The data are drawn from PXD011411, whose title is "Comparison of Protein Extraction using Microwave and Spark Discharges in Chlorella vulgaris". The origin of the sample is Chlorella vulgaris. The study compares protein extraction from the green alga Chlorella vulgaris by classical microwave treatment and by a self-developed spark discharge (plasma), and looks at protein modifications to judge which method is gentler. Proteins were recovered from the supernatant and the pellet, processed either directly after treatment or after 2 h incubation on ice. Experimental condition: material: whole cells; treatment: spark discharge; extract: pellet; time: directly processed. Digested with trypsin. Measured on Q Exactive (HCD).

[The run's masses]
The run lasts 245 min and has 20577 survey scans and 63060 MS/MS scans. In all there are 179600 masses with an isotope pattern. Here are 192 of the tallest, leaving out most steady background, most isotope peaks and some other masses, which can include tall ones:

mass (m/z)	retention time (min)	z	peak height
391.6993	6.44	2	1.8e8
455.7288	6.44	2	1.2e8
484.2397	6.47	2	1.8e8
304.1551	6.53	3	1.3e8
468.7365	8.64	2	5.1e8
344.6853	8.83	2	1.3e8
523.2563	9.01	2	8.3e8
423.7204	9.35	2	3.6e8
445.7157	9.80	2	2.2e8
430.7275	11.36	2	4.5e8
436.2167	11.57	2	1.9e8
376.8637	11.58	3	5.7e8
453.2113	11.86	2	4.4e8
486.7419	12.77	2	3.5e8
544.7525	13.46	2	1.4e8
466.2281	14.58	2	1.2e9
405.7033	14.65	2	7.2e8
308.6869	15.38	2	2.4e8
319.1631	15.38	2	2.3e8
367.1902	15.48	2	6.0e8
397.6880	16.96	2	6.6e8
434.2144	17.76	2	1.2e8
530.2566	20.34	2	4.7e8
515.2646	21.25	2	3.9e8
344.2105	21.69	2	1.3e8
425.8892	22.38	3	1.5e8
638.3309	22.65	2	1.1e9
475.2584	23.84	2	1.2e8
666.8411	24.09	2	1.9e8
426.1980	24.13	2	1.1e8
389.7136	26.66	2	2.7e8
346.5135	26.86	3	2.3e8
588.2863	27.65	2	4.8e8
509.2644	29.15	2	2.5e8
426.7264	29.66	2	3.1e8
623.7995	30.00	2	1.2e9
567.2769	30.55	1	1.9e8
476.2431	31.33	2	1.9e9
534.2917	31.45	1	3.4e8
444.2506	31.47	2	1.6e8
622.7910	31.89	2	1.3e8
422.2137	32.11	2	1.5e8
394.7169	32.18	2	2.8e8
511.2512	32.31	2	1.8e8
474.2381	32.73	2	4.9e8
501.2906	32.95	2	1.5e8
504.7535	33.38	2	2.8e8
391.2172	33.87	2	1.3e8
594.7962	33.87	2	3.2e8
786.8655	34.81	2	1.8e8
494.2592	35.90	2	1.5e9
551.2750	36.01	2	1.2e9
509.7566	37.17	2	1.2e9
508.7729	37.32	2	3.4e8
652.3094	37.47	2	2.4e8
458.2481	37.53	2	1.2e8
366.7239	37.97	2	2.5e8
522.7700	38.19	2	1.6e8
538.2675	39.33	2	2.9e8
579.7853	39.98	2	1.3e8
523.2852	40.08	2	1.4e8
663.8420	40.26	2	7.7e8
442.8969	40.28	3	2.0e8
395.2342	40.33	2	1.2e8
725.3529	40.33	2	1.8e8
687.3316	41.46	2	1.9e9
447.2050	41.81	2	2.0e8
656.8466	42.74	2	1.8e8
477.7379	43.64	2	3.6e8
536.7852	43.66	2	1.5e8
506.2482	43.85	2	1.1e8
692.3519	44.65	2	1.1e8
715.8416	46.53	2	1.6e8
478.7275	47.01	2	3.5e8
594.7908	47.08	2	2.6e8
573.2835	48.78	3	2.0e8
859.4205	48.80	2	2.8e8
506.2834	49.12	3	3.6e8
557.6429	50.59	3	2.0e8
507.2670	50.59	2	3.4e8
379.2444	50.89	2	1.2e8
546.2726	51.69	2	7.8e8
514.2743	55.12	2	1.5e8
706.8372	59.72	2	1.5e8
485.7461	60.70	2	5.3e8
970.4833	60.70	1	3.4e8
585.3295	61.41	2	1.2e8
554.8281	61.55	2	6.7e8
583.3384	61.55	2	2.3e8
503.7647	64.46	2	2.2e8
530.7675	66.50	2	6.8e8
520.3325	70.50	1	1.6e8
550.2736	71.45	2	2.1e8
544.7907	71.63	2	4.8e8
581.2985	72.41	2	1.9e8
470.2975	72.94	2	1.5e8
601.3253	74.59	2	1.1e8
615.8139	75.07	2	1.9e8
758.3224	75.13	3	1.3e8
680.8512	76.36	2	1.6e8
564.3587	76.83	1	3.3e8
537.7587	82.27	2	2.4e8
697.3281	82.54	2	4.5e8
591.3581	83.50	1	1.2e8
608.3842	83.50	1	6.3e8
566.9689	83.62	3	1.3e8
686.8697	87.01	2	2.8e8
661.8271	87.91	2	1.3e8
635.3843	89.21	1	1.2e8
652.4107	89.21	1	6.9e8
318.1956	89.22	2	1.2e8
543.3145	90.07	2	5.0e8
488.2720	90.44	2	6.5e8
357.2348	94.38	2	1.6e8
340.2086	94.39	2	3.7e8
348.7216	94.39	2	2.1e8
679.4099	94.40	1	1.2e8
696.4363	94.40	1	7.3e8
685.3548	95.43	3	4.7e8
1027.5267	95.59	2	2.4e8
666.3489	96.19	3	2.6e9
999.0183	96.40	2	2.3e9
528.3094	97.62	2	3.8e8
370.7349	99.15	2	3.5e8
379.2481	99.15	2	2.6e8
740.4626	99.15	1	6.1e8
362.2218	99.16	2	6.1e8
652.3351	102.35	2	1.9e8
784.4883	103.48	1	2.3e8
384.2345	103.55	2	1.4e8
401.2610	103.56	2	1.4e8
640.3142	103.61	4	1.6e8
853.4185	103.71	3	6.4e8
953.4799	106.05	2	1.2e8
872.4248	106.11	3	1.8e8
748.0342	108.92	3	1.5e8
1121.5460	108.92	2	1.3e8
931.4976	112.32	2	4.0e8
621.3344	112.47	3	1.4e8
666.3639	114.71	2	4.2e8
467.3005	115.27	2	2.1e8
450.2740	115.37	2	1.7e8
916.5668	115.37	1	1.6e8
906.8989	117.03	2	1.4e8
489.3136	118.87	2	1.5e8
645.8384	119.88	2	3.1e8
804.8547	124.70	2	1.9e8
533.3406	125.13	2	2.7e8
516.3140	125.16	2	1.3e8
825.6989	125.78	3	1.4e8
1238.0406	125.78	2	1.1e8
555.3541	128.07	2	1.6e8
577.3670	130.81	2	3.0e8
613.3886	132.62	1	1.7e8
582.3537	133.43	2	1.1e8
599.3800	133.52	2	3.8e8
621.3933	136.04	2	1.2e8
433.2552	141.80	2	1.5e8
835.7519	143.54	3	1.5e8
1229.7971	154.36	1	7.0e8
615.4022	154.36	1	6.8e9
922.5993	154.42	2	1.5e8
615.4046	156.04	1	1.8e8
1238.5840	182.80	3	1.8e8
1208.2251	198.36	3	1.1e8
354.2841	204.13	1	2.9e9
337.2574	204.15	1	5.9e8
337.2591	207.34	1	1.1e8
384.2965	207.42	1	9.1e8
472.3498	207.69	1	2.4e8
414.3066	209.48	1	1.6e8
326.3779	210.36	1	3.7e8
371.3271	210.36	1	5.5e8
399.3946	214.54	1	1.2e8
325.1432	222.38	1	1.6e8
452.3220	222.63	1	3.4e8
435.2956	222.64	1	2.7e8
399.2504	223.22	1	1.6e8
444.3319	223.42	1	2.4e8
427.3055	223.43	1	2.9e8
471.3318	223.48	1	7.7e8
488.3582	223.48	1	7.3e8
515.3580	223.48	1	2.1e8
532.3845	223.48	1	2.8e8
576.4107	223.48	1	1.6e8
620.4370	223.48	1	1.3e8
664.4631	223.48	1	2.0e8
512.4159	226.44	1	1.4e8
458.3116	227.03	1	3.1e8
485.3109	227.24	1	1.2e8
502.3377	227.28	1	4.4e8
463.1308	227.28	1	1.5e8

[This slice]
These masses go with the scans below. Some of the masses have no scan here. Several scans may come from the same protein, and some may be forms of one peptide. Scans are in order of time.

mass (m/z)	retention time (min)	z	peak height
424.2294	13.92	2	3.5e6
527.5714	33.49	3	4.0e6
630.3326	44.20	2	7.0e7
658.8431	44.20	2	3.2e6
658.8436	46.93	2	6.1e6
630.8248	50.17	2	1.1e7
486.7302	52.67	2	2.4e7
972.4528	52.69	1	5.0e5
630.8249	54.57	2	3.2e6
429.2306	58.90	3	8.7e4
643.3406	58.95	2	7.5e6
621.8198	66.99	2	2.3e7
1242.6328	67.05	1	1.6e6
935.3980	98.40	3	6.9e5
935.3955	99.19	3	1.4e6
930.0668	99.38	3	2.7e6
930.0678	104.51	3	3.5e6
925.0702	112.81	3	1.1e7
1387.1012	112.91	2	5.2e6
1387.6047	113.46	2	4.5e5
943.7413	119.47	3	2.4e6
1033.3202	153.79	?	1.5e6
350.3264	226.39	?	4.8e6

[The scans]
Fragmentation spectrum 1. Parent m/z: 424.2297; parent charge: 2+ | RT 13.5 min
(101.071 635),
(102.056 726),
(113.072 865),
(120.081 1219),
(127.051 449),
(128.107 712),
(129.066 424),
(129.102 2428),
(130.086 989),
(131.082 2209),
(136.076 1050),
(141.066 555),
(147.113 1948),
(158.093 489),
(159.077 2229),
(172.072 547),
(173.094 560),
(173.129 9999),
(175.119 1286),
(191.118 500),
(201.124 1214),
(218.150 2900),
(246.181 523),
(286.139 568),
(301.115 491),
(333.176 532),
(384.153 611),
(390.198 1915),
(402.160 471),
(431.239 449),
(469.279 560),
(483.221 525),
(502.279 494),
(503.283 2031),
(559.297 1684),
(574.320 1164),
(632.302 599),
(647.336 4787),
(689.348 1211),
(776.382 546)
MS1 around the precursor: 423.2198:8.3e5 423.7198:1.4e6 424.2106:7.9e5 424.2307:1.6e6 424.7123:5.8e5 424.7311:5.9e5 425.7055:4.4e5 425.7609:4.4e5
What each peak is: 147.113 [y1 +K], 246.181 [y2 +V], 647.336 [y6], 201.124 [b2 +SI], 129.102 [y1-H2O], 130.086 [y1-NH3], 483.221 [b5-H2O], 173.129 [a2], 301.115 [int. GNE], 402.160 [int. GNET], 102.056 [imm. E]
Peptide call: SIGNETVK
Estimated probability: 45%

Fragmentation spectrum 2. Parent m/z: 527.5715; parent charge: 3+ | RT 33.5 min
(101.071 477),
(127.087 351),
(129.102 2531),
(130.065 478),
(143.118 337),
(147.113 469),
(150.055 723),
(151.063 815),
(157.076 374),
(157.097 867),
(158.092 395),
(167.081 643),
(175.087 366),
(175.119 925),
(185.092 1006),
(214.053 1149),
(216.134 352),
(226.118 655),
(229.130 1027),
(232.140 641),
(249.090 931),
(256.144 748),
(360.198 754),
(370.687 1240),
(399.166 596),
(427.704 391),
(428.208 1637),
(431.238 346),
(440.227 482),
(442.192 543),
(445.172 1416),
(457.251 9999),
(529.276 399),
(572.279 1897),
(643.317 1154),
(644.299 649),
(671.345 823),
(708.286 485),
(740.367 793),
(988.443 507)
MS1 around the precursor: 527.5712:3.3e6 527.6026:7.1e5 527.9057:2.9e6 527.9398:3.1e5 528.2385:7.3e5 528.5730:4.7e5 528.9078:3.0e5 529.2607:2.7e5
What each peak is: 175.119 [y1 +R], 232.140 [y2 +G], 360.198 [y3 +Q], 457.251 [y4 +P], 229.130 [y4(2+)], 572.279 [y5 +D], 671.345 [y6 +V], 988.443 [y8 +DW[Oxidation]], 249.090 [b2 +TM[Oxidation]], 708.286 [b6], 158.092 [y1-NH3], 440.227 [y4-NH3], 428.208 [y7-H2O(2+)], 185.092 [b2-CH4SO], 216.134 [int. SK], 226.118 [int. PQ], 101.071 [imm. Q]
Peptide call: TM[Oxidation]ESKDW[Oxidation]VDPQGR
Estimated probability: 90%

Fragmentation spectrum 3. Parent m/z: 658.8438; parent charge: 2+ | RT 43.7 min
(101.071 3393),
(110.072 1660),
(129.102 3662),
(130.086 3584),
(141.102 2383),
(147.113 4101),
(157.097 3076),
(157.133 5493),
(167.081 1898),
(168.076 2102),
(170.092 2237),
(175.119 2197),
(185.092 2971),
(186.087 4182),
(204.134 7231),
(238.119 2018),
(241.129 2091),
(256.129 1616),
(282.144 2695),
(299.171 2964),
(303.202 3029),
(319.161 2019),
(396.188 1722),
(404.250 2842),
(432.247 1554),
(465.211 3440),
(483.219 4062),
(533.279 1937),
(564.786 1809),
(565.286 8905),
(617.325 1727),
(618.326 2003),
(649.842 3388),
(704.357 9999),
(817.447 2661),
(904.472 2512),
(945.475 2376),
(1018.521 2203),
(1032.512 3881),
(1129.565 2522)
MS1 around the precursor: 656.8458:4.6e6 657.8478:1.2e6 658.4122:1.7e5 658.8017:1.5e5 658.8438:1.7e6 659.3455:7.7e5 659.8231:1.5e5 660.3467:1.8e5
What each peak is: nothing assigned
Peptide call: unidentified

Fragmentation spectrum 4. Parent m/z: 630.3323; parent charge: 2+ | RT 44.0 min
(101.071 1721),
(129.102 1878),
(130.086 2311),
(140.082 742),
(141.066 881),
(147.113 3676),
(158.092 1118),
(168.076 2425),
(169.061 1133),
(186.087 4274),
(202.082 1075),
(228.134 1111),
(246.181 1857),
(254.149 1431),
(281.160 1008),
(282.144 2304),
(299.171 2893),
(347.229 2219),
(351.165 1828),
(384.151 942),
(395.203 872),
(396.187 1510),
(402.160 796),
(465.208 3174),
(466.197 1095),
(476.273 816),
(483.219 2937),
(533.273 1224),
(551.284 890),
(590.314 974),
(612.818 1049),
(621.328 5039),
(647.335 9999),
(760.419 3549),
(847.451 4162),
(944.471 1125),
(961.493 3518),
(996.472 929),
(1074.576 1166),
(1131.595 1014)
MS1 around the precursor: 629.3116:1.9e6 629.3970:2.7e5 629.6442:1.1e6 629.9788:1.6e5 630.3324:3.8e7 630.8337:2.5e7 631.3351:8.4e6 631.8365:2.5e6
What each peak is: 147.113 [y1 +K], 246.181 [y2 +V], 347.229 [y3 +T], 476.273 [y4 +E], 590.314 [y5 +N], 647.335 [y6 +G], 760.419 [y7 +I], 847.451 [y8 +S], 961.493 [y9 +N], 1074.576 [y10 +L], 1131.595 [y11 +G], 186.087 [b2 +QG], 299.171 [b3 +L], 129.102 [y1-H2O], 130.086 [y1-NH3], 944.471 [y9-NH3], 168.076 [b2-H2O], 169.061 [b2-NH3], 281.160 [b3-H2O], 282.144 [b3-NH3], 395.203 [b4-H2O], 396.187 [b4-NH3], 483.219 [b5-NH3], 996.472 [b10-H2O], 101.071 [a1], 158.092 [a2], 621.328 [precursor-H2O(2+)], 202.082 [int. NS], 228.134 [int. LN], 402.160 [int. GNET]
Peptide call: QGLNSIGNETVK
Estimated probability: 99%

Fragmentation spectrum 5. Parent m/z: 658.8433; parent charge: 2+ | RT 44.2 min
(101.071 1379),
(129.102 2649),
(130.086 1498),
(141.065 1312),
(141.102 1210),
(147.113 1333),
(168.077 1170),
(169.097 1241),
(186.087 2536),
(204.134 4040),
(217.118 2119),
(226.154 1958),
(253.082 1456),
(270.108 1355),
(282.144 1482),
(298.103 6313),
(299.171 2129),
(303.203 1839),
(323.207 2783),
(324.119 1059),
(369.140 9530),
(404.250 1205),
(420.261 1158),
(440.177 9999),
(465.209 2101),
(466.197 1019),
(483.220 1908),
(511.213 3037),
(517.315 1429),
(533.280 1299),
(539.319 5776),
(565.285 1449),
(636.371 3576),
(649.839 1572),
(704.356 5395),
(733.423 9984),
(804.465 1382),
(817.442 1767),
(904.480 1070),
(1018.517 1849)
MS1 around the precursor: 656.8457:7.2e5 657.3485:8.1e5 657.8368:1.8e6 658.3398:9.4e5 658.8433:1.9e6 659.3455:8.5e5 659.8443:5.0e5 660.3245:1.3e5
What each peak is: nothing assigned
Peptide call: no confident match

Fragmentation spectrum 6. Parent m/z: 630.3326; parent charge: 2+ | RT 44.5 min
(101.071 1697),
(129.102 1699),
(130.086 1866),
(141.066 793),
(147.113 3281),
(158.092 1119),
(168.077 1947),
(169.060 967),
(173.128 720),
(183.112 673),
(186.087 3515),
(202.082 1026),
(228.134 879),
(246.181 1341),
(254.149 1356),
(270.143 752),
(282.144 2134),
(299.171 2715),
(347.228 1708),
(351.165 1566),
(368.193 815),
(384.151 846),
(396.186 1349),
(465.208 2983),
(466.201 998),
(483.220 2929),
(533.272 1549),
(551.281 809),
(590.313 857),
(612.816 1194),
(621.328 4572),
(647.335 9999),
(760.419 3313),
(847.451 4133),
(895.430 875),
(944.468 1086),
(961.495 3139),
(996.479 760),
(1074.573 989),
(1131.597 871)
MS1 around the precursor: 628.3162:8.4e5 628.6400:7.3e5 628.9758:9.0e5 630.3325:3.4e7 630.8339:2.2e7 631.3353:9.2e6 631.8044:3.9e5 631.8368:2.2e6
The same precursor as scan 4. The peaks in common include scan 4's y3, y5, y6, y7, y8, y9, y10 and y11.
What each peak is: 147.113 [y1 +K], 246.181 [y2 +V], 347.228 [y3 +T], 590.313 [y5 +NE], 647.335 [y6 +G], 760.419 [y7 +I], 847.451 [y8 +S], 961.495 [y9 +N], 1074.573 [y10 +L], 1131.597 [y11 +G], 186.087 [b2 +QG], 299.171 [b3 +L], 129.102 [y1-H2O], 130.086 [y1-NH3], 944.468 [y9-NH3], 168.077 [b2-H2O], 169.060 [b2-NH3], 282.144 [b3-NH3], 396.186 [b4-NH3], 483.220 [b5-NH3], 895.430 [b9-H2O], 996.479 [b10-H2O], 101.071 [a1], 158.092 [a2], 621.328 [precursor-H2O(2+)], 202.082 [int. NS], 228.134 [int. LN]
Peptide call: QGLNSIGNETVK
Estimated probability: 99%

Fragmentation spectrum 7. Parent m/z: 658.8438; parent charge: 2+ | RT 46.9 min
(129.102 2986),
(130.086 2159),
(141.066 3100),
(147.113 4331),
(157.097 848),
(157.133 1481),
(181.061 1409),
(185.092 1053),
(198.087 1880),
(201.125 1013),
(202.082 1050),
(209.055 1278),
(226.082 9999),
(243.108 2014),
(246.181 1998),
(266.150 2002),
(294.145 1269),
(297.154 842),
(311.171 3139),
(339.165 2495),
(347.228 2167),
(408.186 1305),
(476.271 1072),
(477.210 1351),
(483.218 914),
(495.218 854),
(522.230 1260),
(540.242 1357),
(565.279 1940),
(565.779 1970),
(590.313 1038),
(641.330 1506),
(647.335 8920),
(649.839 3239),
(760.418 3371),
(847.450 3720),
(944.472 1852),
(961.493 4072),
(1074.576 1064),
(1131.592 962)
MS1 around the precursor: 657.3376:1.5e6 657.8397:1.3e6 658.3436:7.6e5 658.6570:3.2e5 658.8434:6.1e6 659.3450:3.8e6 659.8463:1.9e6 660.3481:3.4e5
Relative to scan 6, this peptide measures about 57.02 Da heavier. The peaks in common include that scan's y3, y5, y6, y7, y8, y9, y10 and y11. Shifted by that mass: that scan's b2 to 243.108.
What each peak is: 147.113 [y1 +K], 246.181 [y2 +V], 347.228 [y3 +T], 476.271 [y4 +E], 590.313 [y5 +N], 647.335 [y6 +G], 760.418 [y7 +I], 847.450 [y8 +S], 961.493 [y9 +N], 1074.576 [y10 +L], 1131.592 [y11 +G], 243.108 [b2 +[Carbamidomethyl]-QG], 129.102 [y1-H2O], 130.086 [y1-NH3], 944.472 [y9-NH3], 226.082 [b2-NH3], 339.165 [b3-NH3], 540.242 [b5-NH3], 649.839 [precursor-H2O(2+)], 201.125 [int. SI], 202.082 [int. NS]
Peptide call: [Carbamidomethyl]-QGLNSIGNETVK
Estimated probability: 65%

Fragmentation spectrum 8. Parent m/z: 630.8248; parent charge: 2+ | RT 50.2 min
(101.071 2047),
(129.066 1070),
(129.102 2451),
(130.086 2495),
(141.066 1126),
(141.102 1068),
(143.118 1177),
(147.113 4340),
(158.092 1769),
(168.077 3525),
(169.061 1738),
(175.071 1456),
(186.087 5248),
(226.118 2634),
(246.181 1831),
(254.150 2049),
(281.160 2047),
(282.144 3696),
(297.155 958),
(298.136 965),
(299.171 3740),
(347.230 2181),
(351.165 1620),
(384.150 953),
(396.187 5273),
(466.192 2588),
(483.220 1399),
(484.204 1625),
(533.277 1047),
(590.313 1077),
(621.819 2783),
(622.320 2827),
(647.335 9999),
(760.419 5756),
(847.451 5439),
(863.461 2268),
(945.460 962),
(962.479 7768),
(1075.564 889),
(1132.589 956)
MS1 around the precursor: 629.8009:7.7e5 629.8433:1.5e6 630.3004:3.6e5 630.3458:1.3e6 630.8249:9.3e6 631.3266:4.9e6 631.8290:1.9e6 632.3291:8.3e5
Relative to scan 6, this peptide measures about 0.98 Da heavier. The peaks in common include scan 6's b3, y1, y2, y3, y5, y6, y7 and y8. Moved by the same mass: that scan's y9 to 962.479, y10 to 1075.564, y11 to 1132.589.
What each peak is: 147.113 [y1 +K], 246.181 [y2 +V], 347.230 [y3 +T], 590.313 [y5 +NE], 647.335 [y6 +G], 760.419 [y7 +I], 847.451 [y8 +S], 962.479 [y9 +N[Deamidated]], 1075.564 [y10 +L], 1132.589 [y11 +G], 186.087 [b2 +QG], 299.171 [b3 +L], 129.102 [y1-H2O], 130.086 [y1-NH3], 945.460 [y9-NH3], 168.077 [b2-H2O], 169.061 [b2-NH3], 281.160 [b3-H2O], 282.144 [b3-NH3], 396.187 [b4-H2O], 483.220 [b5-H2O], 484.204 [b5-NH3], 101.071 [a1], 158.092 [a2], 621.819 [precursor-H2O(2+)], 622.320 [precursor-H2O(2+) 13C]
Peptide call: QGLN[Deamidated]SIGNETVK
Estimated probability: 99%

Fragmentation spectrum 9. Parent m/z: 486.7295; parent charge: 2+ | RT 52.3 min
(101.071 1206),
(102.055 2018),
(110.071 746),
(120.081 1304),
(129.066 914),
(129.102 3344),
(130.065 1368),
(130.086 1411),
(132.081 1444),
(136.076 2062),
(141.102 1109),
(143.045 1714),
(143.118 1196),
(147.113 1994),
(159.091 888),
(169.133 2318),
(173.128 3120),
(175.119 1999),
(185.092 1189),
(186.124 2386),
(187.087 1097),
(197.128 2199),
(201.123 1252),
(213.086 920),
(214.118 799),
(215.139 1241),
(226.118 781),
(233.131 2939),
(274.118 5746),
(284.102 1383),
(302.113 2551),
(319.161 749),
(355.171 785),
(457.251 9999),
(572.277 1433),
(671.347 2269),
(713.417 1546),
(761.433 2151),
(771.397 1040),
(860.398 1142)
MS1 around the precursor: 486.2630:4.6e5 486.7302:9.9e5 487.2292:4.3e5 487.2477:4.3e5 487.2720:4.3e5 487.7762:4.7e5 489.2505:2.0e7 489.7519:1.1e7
Against scan 2, the neutral mass is about 608.25 Da lighter. Shared peaks include that scan's y1, y4, y5 and y6.
What each peak is: 175.119 [y1 +R], 457.251 [y4 +PQG], 572.277 [y5 +D], 671.347 [y6 +V], 302.113 [b2 +DW], 284.102 [b2-H2O], 274.118 [a2], 101.071 [imm. Q], 159.091 [imm. W]
Peptide call: DWVDPQGR
Estimated probability: 98%

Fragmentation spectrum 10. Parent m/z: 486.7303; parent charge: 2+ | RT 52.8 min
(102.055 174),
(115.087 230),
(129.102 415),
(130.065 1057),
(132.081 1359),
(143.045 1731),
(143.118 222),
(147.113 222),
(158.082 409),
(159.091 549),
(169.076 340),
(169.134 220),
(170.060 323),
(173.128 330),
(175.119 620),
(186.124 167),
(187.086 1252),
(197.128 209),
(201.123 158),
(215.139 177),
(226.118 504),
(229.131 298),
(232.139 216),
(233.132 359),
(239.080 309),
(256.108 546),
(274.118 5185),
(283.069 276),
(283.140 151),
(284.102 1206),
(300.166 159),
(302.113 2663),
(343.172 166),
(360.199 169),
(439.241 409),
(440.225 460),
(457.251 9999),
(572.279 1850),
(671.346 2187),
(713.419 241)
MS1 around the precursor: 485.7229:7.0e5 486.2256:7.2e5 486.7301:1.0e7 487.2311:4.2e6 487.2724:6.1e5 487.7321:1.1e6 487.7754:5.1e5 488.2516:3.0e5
Same precursor as scan 9. Shared peaks include that scan's b2, y1, y4, y5 and y6.
What each peak is: 175.119 [y1 +R], 232.139 [y2 +G], 360.199 [y3 +Q], 457.251 [y4 +P], 229.131 [y4(2+)], 572.279 [y5 +D], 671.346 [y6 +V], 302.113 [b2 +DW], 343.172 [y3-NH3], 439.241 [y4-H2O], 440.225 [y4-NH3], 284.102 [b2-H2O], 274.118 [a2], 226.118 [int. PQ], 283.140 [int. PQG], 159.091 [imm. W]
Peptide call: DWVDPQGR
Estimated probability: 99%

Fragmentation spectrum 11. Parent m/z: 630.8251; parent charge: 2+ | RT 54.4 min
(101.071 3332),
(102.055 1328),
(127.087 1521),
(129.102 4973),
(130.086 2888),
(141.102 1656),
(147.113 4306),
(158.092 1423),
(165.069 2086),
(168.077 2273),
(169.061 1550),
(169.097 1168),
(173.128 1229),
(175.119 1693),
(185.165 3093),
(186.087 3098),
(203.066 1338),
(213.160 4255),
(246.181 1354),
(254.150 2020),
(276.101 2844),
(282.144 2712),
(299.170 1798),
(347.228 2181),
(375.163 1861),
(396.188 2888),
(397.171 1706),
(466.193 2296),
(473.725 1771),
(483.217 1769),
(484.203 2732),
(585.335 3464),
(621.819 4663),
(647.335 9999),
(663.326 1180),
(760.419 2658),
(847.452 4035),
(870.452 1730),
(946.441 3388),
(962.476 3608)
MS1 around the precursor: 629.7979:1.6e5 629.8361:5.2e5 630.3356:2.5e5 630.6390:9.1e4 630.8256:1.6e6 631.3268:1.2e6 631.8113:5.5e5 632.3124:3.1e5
The same precursor as scan 8, but 4 min later. Shared peaks include scan 8's b3, y1, y2, y3, y6, y7, y8 and y9.
What each peak is: 147.113 [y1 +K], 246.181 [y2 +V], 347.228 [y3 +T], 647.335 [y6 +GNE], 760.419 [y7 +I], 847.452 [y8 +S], 962.476 [y9 +N[Deamidated]], 186.087 [b2 +QG], 299.170 [b3 +L], 129.102 [y1-H2O], 130.086 [y1-NH3], 168.077 [b2-H2O], 169.061 [b2-NH3], 282.144 [b3-NH3], 396.188 [b4-H2O], 397.171 [b4-NH3], 483.217 [b5-H2O], 484.203 [b5-NH3], 101.071 [a1], 158.092 [a2], 621.819 [precursor-H2O(2+)], 203.066 [int. N[Deamidated]S], 102.055 [imm. E]
Peptide call: QGLN[Deamidated]SIGNETVK
Estimated probability: 99%

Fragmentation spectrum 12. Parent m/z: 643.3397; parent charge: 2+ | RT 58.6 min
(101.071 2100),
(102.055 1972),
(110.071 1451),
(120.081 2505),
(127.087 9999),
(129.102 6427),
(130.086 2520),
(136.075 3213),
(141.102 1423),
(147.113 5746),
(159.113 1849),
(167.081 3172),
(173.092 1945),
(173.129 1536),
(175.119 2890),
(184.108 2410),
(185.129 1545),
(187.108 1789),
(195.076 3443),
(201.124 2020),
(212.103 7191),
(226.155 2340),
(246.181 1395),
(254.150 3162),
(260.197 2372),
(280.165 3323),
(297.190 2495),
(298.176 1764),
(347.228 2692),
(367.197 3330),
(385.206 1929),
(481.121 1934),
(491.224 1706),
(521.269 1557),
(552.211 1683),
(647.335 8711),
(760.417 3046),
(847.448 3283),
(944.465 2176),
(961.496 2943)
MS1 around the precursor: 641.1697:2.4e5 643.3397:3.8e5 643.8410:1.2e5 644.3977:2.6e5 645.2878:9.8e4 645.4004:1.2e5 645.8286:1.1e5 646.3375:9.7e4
Against scan 6, the neutral mass is about 26.01 Da heavier. Shared peaks include that scan's y1, y2, y3, y6, y7, y8 and y9. Moved by the same mass: that scan's b2 to 212.103.
What each peak is: 147.113 [y1 +K], 246.181 [y2 +V], 347.228 [y3 +T], 647.335 [y6 +GNE], 760.417 [y7 +I], 847.448 [y8 +S], 961.496 [y9 +N], 212.103 [b2 +[Delta:H(2)C(2)]-QG], 129.102 [y1-H2O], 130.086 [y1-NH3], 944.465 [y9-NH3], 195.076 [b2-NH3], 127.087 [a1], 184.108 [a2], 297.190 [a3], 173.129 [int. SI-CO], 201.124 [int. SI], 101.071 [imm. Q], 102.055 [imm. E]
Peptide call: [Delta:H(2)C(2)]-QGLNSIGNETVK
Estimated probability: 85%

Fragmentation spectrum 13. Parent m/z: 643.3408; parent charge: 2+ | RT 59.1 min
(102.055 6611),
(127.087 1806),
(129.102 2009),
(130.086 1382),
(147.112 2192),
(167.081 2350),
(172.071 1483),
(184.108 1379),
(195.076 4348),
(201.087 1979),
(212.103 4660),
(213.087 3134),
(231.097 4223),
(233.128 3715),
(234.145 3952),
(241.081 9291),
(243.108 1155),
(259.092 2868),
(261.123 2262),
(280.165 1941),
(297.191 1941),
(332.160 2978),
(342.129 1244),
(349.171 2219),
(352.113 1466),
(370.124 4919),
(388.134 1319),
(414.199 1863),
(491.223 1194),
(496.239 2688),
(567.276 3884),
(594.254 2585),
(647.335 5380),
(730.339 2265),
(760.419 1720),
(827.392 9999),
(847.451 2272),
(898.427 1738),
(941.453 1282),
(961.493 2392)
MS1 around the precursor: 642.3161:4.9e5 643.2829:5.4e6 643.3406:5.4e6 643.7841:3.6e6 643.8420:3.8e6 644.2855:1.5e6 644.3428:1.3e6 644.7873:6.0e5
The same precursor as scan 12. Shared peaks include that scan's b2, y1, y6, y7, y8 and y9.
What each peak is: 147.112 [y1 +K], 647.335 [y6], 760.419 [y7 +I], 847.451 [y8 +S], 961.493 [y9 +N], 212.103 [b2 +[Delta:H(2)C(2)]-QG], 129.102 [y1-H2O], 130.086 [y1-NH3], 195.076 [b2-NH3], 127.087 [a1], 184.108 [a2], 297.191 [a3], 414.199 [int. IGNE], 102.055 [imm. E]
Peptide call: [Delta:H(2)C(2)]-QGLNSIGNETVK
Estimated probability: 85%

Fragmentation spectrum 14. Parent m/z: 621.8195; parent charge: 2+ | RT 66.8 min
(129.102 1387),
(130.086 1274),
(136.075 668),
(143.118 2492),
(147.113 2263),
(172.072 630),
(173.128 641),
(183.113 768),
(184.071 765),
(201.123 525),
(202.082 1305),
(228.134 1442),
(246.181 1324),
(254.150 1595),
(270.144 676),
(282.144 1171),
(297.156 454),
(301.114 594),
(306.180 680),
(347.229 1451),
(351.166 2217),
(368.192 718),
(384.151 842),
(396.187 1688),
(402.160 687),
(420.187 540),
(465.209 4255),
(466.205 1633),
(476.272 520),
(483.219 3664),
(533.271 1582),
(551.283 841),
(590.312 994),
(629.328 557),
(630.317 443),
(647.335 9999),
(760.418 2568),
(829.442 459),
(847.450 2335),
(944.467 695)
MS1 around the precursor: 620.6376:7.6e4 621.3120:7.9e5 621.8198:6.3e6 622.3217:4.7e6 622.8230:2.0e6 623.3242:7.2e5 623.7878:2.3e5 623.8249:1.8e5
Compared with scan 4, the neutral mass is about 17.03 Da lighter. The peaks in common include that scan's y1, y2, y3, y4, y5, y6, y7 and y8. Moved by the same mass: scan 4's b3 to 282.144.
What each peak is: 147.113 [y1 +K], 246.181 [y2 +V], 347.229 [y3 +T], 476.272 [y4 +E], 590.312 [y5 +N], 647.335 [y6 +G], 760.418 [y7 +I], 847.450 [y8 +S], 282.144 [b3 +[Gln->pyro-Glu]-QGL], 396.187 [b4 +N], 483.219 [b5 +S], 129.102 [y1-H2O], 130.086 [y1-NH3], 629.328 [y6-H2O], 829.442 [y8-H2O], 944.467 [y9-NH3], 465.209 [b5-H2O], 254.150 [a3], 368.192 [a4], 172.072 [int. GN], 173.128 [int. SI-CO], 183.113 [int. SI-H2O], 184.071 [int. NS-H2O], 201.123 [int. SI], 202.082 [int. NS], 228.134 [int. LN], 301.114 [int. GNE], 402.160 [int. GNET]
Peptide call: [Gln->pyro-Glu]-QGLNSIGNETVK
Estimated probability: 99%

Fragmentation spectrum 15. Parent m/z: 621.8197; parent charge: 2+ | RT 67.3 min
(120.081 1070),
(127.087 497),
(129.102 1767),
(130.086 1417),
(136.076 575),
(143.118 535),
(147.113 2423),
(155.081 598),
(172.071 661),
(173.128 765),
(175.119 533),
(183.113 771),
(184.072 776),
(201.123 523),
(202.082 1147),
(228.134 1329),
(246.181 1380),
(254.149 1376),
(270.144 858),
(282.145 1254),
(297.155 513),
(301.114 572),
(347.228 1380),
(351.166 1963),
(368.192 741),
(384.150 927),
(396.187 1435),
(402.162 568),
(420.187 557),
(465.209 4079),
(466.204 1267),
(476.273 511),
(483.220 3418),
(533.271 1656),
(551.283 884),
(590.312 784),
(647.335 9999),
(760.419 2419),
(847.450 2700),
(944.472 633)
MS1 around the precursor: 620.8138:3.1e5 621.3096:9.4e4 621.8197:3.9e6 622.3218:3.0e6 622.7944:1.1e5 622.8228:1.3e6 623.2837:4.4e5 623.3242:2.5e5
The same precursor as scan 14. Shared peaks include scan 14's y1, y2, y3, y4, y5, y6, y7 and y8.
What each peak is: 147.113 [y1 +K], 246.181 [y2 +V], 347.228 [y3 +T], 476.273 [y4 +E], 590.312 [y5 +N], 647.335 [y6 +G], 760.419 [y7 +I], 847.450 [y8 +S], 282.145 [b3 +[Gln->pyro-Glu]-QGL], 396.187 [b4 +N], 483.220 [b5 +S], 129.102 [y1-H2O], 130.086 [y1-NH3], 944.472 [y9-NH3], 465.209 [b5-H2O], 254.149 [a3], 368.192 [a4], 172.071 [int. GN], 173.128 [int. SI-CO], 183.113 [int. SI-H2O], 184.072 [int. NS-H2O], 201.123 [int. SI], 202.082 [int. NS], 228.134 [int. LN], 301.114 [int. GNE], 402.162 [int. GNET]
Peptide call: [Gln->pyro-Glu]-QGLNSIGNETVK
Estimated probability: 99%

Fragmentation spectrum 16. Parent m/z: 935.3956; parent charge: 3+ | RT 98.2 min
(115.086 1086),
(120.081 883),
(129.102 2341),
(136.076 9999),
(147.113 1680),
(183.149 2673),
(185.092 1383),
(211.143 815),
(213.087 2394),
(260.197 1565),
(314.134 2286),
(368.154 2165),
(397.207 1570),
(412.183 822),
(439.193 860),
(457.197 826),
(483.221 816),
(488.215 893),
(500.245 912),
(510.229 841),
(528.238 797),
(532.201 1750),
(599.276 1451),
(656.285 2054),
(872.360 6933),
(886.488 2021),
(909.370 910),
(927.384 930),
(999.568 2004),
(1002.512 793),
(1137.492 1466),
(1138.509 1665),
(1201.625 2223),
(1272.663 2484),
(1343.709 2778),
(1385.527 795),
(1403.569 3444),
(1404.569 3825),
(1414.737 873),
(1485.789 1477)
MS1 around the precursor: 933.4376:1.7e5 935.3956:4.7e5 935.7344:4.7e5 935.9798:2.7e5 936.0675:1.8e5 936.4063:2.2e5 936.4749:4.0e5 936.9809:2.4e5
What each peak is: 147.113 [y1 +K], 397.207 [y3 +SY], 656.285 [y6 +SGD], 872.360 [y8 +SE], 1403.569 [y12], 927.384 [b9], 129.102 [y1-H2O], 1385.527 [y12-H2O], 488.215 [b5-NH3], 909.370 [b9-H2O], 314.134 [int. TPD], 532.201 [int. PDTW[Dioxidation]], 136.076 [imm. Y], 1404.569 [y12 13C]
Peptide call: YGANVDGYSPIYTPDTW[Dioxidation]SESGDSYK
Estimated probability: 35%

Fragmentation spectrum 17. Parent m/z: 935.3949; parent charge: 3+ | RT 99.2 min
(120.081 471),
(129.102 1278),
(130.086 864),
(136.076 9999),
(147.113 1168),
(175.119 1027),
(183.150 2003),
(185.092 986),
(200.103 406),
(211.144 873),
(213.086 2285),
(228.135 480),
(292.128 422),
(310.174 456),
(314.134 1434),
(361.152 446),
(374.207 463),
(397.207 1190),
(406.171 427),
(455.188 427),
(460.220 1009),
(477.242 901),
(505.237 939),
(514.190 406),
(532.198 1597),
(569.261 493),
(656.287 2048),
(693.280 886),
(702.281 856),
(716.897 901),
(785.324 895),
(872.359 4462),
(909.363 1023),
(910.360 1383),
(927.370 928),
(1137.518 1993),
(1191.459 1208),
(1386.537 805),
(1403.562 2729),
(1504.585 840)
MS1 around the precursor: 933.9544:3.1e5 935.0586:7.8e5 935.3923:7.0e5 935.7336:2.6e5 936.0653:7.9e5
What each peak is: 147.113 [y1 +K], 310.174 [y2 +Y], 397.207 [y3 +S], 569.261 [y5 +GD], 656.287 [y6 +S], 785.324 [y7 +E], 872.359 [y8 +S], 1191.459 [y10 +TW[Dioxidation]], 1403.562 [y12 +PD], 702.281 [y12(2+)], 1504.585 [y13 +T], 292.128 [b3 +YGA], 406.171 [b4 +N], 505.237 [b5 +V], 927.370 [b9], 1137.518 [b11 +PI], 129.102 [y1-H2O], 130.086 [y1-NH3], 1386.537 [y12-NH3], 693.280 [y12-H2O(2+)], 909.363 [b9-H2O], 910.360 [b9-NH3], 477.242 [a5], 183.150 [int. PI-CO], 185.092 [int. SP], 211.144 [int. PI], 213.086 [int. PD], 314.134 [int. TPD], 374.207 [int. PIY], 532.198 [int. PDTW[Dioxidation]], 136.076 [imm. Y]
Peptide call: YGANVDGYSPIYTPDTW[Dioxidation]SESGDSYK
Estimated probability: 85%

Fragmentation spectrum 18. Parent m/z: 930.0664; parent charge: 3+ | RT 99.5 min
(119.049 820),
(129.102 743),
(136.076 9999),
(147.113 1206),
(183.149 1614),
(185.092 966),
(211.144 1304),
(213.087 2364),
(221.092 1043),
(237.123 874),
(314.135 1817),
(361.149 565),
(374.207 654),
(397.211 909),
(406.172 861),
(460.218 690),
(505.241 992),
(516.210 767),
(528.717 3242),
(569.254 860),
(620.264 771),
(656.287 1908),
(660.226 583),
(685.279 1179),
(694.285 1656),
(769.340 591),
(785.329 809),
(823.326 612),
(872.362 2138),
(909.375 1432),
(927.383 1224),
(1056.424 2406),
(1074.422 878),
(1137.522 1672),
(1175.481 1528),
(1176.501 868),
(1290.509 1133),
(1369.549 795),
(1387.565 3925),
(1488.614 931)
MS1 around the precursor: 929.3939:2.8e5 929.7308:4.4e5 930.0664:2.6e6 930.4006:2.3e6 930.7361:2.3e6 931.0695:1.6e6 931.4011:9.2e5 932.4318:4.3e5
Against scan 17, the neutral mass is about 15.99 Da lighter. Shared peaks include that scan's b9, b11, y1, y3, y5, y6, y7 and y8. Moved by the same mass, divided by the ion's charge: that scan's y10 to 1175.481, y12 to 1387.565, y12(2+) to 694.285, y13 to 1488.614.
What each peak is: 147.113 [y1 +K], 397.211 [y3 +SY], 569.254 [y5 +GD], 656.287 [y6 +S], 785.329 [y7 +E], 872.362 [y8 +S], 1175.481 [y10 +TW[Oxidation]], 1290.509 [y11 +D], 1387.565 [y12 +P], 694.285 [y12(2+)], 1488.614 [y13 +T], 221.092 [b2 +YG], 406.172 [b4 +AN], 505.241 [b5 +V], 620.264 [b6 +D], 927.383 [b9 +GYS], 1137.522 [b11 +PI], 129.102 [y1-H2O], 1056.424 [y9-H2O], 528.717 [y9-H2O(2+)], 1369.549 [y12-H2O], 685.279 [y12-H2O(2+)], 823.326 [b8-NH3], 909.375 [b9-H2O], 183.149 [int. PI-CO], 185.092 [int. SP], 211.144 [int. PI], 213.087 [int. PD], 314.135 [int. TPD], 374.207 [int. PIY], 516.210 [int. PDTW[Oxidation]], 136.076 [imm. Y]
Peptide call: YGANVDGYSPIYTPDTW[Oxidation]SESGDSYK
Estimated probability: 75%

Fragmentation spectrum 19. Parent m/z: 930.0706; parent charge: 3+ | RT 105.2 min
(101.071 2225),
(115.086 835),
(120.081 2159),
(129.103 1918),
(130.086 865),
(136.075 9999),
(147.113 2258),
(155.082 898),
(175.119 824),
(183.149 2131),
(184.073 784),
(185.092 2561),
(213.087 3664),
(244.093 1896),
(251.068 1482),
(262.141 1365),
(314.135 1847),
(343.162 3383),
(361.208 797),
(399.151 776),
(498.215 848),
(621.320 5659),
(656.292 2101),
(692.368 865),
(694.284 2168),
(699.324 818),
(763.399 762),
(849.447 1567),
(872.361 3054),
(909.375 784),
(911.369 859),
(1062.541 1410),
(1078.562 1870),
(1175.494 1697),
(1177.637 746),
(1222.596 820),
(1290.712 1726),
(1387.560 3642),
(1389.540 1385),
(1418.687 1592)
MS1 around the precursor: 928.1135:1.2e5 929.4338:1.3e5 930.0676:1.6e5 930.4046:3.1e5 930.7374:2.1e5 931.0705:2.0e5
What each peak is: 147.113 [y1 +K], 656.292 [y6], 872.361 [y8 +SE], 1175.494 [y10 +TW[Oxidation]], 1387.560 [y12 +PD], 694.284 [y12(2+)], 129.103 [y1-H2O], 130.086 [y1-NH3], 909.375 [b9-H2O], 314.135 [int. TPD], 136.075 [imm. Y]
Peptide call: YGANVDGYSPIYTPDTW[Oxidation]SESGDSYK
Estimated probability: 40%

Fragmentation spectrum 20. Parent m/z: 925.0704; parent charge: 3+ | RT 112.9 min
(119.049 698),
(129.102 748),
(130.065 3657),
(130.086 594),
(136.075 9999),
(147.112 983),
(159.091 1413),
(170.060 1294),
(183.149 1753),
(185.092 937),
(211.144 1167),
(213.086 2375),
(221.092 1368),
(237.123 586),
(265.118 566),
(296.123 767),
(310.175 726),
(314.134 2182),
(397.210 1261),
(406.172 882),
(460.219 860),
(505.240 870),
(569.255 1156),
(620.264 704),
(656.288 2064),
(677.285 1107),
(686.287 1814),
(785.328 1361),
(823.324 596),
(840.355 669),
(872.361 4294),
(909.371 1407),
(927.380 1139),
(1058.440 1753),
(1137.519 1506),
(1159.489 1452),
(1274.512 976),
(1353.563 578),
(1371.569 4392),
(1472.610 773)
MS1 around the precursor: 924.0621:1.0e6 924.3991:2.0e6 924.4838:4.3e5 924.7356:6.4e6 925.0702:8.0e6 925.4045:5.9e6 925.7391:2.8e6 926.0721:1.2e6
What each peak is: 147.112 [y1 +K], 310.175 [y2 +Y], 397.210 [y3 +S], 569.255 [y5 +GD], 656.288 [y6 +S], 785.328 [y7 +E], 872.361 [y8 +S], 1058.440 [y9 +W], 1159.489 [y10 +T], 1274.512 [y11 +D], 1371.569 [y12 +P], 686.287 [y12(2+)], 1472.610 [y13 +T], 221.092 [b2 +YG], 406.172 [b4 +AN], 505.240 [b5 +V], 620.264 [b6 +D], 677.285 [b7 +G], 840.355 [b8 +Y], 927.380 [b9 +S], 1137.519 [b11 +PI], 129.102 [y1-H2O], 130.086 [y1-NH3], 1353.563 [y12-H2O], 823.324 [b8-NH3], 909.371 [b9-H2O], 183.149 [int. PI-CO], 185.092 [int. SP], 211.144 [int. PI], 213.086 [int. PD], 237.123 [int. YT-CO], 265.118 [int. YT], 296.123 [int. TPD-H2O], 314.134 [int. TPD], 136.075 [imm. Y], 159.091 [imm. W]
Peptide call: YGANVDGYSPIYTPDTWSESGDSYK via the M+1 peak
Estimated probability: 99%

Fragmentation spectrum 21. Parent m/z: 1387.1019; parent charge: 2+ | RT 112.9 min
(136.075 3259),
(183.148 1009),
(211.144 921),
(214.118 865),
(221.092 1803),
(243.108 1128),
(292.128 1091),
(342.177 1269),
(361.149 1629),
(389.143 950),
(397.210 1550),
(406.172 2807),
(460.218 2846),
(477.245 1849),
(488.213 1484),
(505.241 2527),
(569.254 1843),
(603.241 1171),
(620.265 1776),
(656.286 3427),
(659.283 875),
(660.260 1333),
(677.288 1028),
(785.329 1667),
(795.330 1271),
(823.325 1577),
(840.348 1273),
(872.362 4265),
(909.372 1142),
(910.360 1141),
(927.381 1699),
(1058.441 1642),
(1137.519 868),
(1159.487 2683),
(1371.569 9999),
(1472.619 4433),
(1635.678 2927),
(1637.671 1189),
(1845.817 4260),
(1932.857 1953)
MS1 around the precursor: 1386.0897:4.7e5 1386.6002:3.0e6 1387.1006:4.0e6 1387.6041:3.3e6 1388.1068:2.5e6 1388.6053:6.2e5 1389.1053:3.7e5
What each peak is: 397.210 [y3 +SYK], 569.254 [y5 +GD], 656.286 [y6 +S], 785.329 [y7 +E], 872.362 [y8 +S], 1058.441 [y9 +W], 1159.487 [y10 +T], 1371.569 [y12 +PD], 1472.619 [y13 +T], 1635.678 [y14 +Y], 1845.817 [y16 +PI], 1932.857 [y17 +S], 221.092 [b2 +YG], 292.128 [b3 +A], 406.172 [b4 +N], 505.241 [b5 +V], 620.265 [b6 +D], 677.288 [b7 +G], 840.348 [b8 +Y], 927.381 [b9 +S], 1137.519 [b11 +PI], 389.143 [b4-NH3], 488.213 [b5-NH3], 603.241 [b6-NH3], 659.283 [b7-H2O], 660.260 [b7-NH3], 823.325 [b8-NH3], 909.372 [b9-H2O], 910.360 [b9-NH3], 477.245 [a5], 183.148 [int. PI-CO], 211.144 [int. PI], 214.118 [int. NV], 243.108 [int. GAN], 342.177 [int. GANV], 136.075 [imm. Y]
Peptide call: YGANVDGYSPIYTPDTWSESGDSYK via the M+1 peak
Estimated probability: 99%

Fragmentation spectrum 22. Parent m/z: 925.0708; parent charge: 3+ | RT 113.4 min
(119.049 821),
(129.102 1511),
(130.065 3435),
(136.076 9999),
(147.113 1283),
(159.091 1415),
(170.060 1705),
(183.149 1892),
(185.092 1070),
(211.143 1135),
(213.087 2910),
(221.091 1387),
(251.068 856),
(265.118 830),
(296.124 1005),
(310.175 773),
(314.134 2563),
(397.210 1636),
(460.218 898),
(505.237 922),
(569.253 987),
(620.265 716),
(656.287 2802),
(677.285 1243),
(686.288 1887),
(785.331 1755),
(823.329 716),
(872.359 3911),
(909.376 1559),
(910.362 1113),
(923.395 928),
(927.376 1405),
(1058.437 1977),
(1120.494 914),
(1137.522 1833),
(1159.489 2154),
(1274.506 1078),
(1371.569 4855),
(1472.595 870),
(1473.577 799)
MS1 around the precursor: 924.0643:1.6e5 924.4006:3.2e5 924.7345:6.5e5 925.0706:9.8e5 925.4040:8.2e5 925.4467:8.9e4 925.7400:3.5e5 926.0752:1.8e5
What each peak is: 147.113 [y1 +K], 310.175 [y2 +Y], 397.210 [y3 +S], 569.253 [y5 +GD], 656.287 [y6 +S], 785.331 [y7 +E], 872.359 [y8 +S], 1058.437 [y9 +W], 1159.489 [y10 +T], 1274.506 [y11 +D], 1371.569 [y12 +P], 686.288 [y12(2+)], 1472.595 [y13 +T], 923.395 [y16(2+) +PIY], 221.091 [b2 +YG], 505.237 [b5 +ANV], 620.265 [b6 +D], 677.285 [b7 +G], 927.376 [b9 +YS], 1137.522 [b11 +PI], 129.102 [y1-H2O], 823.329 [b8-NH3], 909.376 [b9-H2O], 910.362 [b9-NH3], 1120.494 [b11-NH3], 183.149 [int. PI-CO], 185.092 [int. SP], 211.143 [int. PI], 213.087 [int. PD], 265.118 [int. YT], 296.124 [int. TPD-H2O], 314.134 [int. TPD], 136.076 [imm. Y], 159.091 [imm. W]
Peptide call: YGANVDGYSPIYTPDTWSESGDSYK via the M+1 peak
Estimated probability: 99%

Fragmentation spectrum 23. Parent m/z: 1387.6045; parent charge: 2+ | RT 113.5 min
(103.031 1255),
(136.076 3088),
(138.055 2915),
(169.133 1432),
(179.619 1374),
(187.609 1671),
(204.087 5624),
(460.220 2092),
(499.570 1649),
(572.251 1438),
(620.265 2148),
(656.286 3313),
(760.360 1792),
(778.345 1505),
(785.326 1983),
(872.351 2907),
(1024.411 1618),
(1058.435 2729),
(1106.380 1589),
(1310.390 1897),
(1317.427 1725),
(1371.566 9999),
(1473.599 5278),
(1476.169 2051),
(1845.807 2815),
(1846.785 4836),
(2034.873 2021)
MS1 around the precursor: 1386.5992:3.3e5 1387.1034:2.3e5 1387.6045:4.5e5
What each peak is: 656.286 [y6], 785.326 [y7 +E], 872.351 [y8 +S], 1058.435 [y9 +W], 1371.566 [y12 +PDT], 1845.807 [y16], 620.265 [b6], 136.076 [imm. Y]
Peptide call: YGANVDGYSPIYTPDTWSESGDSYK via the M+2 peak
Estimated probability: 90%

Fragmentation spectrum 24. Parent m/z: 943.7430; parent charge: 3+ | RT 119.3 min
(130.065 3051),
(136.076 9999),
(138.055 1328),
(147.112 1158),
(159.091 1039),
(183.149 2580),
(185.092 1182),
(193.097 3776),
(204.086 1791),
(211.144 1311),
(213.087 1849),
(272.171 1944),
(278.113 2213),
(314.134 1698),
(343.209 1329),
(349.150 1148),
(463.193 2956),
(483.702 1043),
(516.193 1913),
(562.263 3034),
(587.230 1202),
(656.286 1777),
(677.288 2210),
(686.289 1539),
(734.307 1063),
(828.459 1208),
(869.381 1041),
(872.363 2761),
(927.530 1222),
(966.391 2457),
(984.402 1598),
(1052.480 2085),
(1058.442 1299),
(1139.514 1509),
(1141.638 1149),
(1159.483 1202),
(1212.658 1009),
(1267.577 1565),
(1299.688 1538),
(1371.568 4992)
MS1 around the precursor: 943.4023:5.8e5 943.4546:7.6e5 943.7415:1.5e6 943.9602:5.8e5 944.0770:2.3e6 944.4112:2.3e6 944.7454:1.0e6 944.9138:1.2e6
Against scan 17, this peptide measures about 25.04 Da heavier. Recurring here: scan 17's y1, y6 and y8.
What each peak is: 147.112 [y1 +K], 656.286 [y6], 872.363 [y8 +SE], 1058.442 [y9 +W], 1159.483 [y10 +T], 1371.568 [y12 +PD], 686.289 [y12(2+)], 278.113 [b2 +[Carbamidomethyl]-YG], 349.150 [b3 +A], 463.193 [b4 +N], 562.263 [b5 +V], 677.288 [b6 +D], 734.307 [b7 +G], 984.402 [b9 +YS], 966.391 [b9-H2O], 193.097 [a1], 183.149 [int. PI-CO], 185.092 [int. SP], 211.144 [int. PI], 213.087 [int. PD], 314.134 [int. TPD], 136.076 [imm. Y], 159.091 [imm. W]
Peptide call: [Carbamidomethyl]-YGANVDGYSPIYTPDTWSESGDSYK
Estimated probability: 75%

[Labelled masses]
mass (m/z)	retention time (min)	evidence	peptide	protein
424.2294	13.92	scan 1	SIGNETVK (only a guess)	Photosystem II 10 kDa polypeptide, chloroplastic (A0A9D4Z1N8), if the peptide is right
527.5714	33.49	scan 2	TM[Oxidation]ESKDW[Oxidation]VDPQGR	Photosystem II 10 kDa polypeptide, chloroplastic (A0A9D4Z1N8)
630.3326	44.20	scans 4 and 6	QGLNSIGNETVK	Photosystem II 10 kDa polypeptide, chloroplastic (A0A9D4Z1N8)
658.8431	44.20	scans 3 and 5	not assigned	-
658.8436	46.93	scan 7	[Carbamidomethyl]-QGLNSIGNETVK (uncertain)	Photosystem II 10 kDa polypeptide, chloroplastic (A0A9D4Z1N8), if the peptide is right
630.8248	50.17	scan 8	QGLN[Deamidated]SIGNETVK	Photosystem II 10 kDa polypeptide, chloroplastic (A0A9D4Z1N8)
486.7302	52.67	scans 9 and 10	DWVDPQGR	Photosystem II 10 kDa polypeptide, chloroplastic (A0A9D4Z1N8)
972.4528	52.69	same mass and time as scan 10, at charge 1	DWVDPQGR	Photosystem II 10 kDa polypeptide, chloroplastic (A0A9D4Z1N8)
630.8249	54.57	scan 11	QGLN[Deamidated]SIGNETVK	Photosystem II 10 kDa polypeptide, chloroplastic (A0A9D4Z1N8)
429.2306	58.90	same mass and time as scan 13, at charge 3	[Delta:H(2)C(2)]-QGLNSIGNETVK	Photosystem II 10 kDa polypeptide, chloroplastic (A0A9D4Z1N8)
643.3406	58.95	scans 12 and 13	[Delta:H(2)C(2)]-QGLNSIGNETVK	Photosystem II 10 kDa polypeptide, chloroplastic (A0A9D4Z1N8)
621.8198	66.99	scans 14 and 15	[Gln->pyro-Glu]-QGLNSIGNETVK	Photosystem II 10 kDa polypeptide, chloroplastic (A0A9D4Z1N8)
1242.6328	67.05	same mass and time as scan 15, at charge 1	[Gln->pyro-Glu]-QGLNSIGNETVK	Photosystem II 10 kDa polypeptide, chloroplastic (A0A9D4Z1N8)
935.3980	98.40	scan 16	YGANVDGYSPIYTPDTW[Dioxidation]SESGDSYK (only a guess)	Photosystem II 10 kDa polypeptide, chloroplastic (A0A9D4Z1N8), if the peptide is right
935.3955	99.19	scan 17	YGANVDGYSPIYTPDTW[Dioxidation]SESGDSYK	Photosystem II 10 kDa polypeptide, chloroplastic (A0A9D4Z1N8)
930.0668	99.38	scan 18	YGANVDGYSPIYTPDTW[Oxidation]SESGDSYK (uncertain)	Photosystem II 10 kDa polypeptide, chloroplastic (A0A9D4Z1N8), if the peptide is right
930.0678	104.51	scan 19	YGANVDGYSPIYTPDTW[Oxidation]SESGDSYK (only a guess)	Photosystem II 10 kDa polypeptide, chloroplastic (A0A9D4Z1N8), if the peptide is right
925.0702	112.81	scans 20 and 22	YGANVDGYSPIYTPDTWSESGDSYK via the M+1 peak	Photosystem II 10 kDa polypeptide, chloroplastic (A0A9D4Z1N8)
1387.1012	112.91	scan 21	YGANVDGYSPIYTPDTWSESGDSYK via the M+1 peak	Photosystem II 10 kDa polypeptide, chloroplastic (A0A9D4Z1N8)
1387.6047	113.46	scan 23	YGANVDGYSPIYTPDTWSESGDSYK via the M+2 peak	Photosystem II 10 kDa polypeptide, chloroplastic (A0A9D4Z1N8)
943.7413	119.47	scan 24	[Carbamidomethyl]-YGANVDGYSPIYTPDTWSESGDSYK (uncertain)	Photosystem II 10 kDa polypeptide, chloroplastic (A0A9D4Z1N8), if the peptide is right
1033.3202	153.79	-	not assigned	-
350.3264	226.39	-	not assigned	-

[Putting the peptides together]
- Scans 2, 4, 6, 8, 9, 10, 11, 12, 13, 14, 15, 17, 20, 21, 22 and 23: 4 peptides of Photosystem II 10 kDa polypeptide, chloroplastic (D9Q98_000259, A0A9D4Z1N8). These scans cover residues 41-52, 61-73 and 87-111 of its 143 residues. Scans 1, 7, 16, 18, 19 and 24 may belong here too.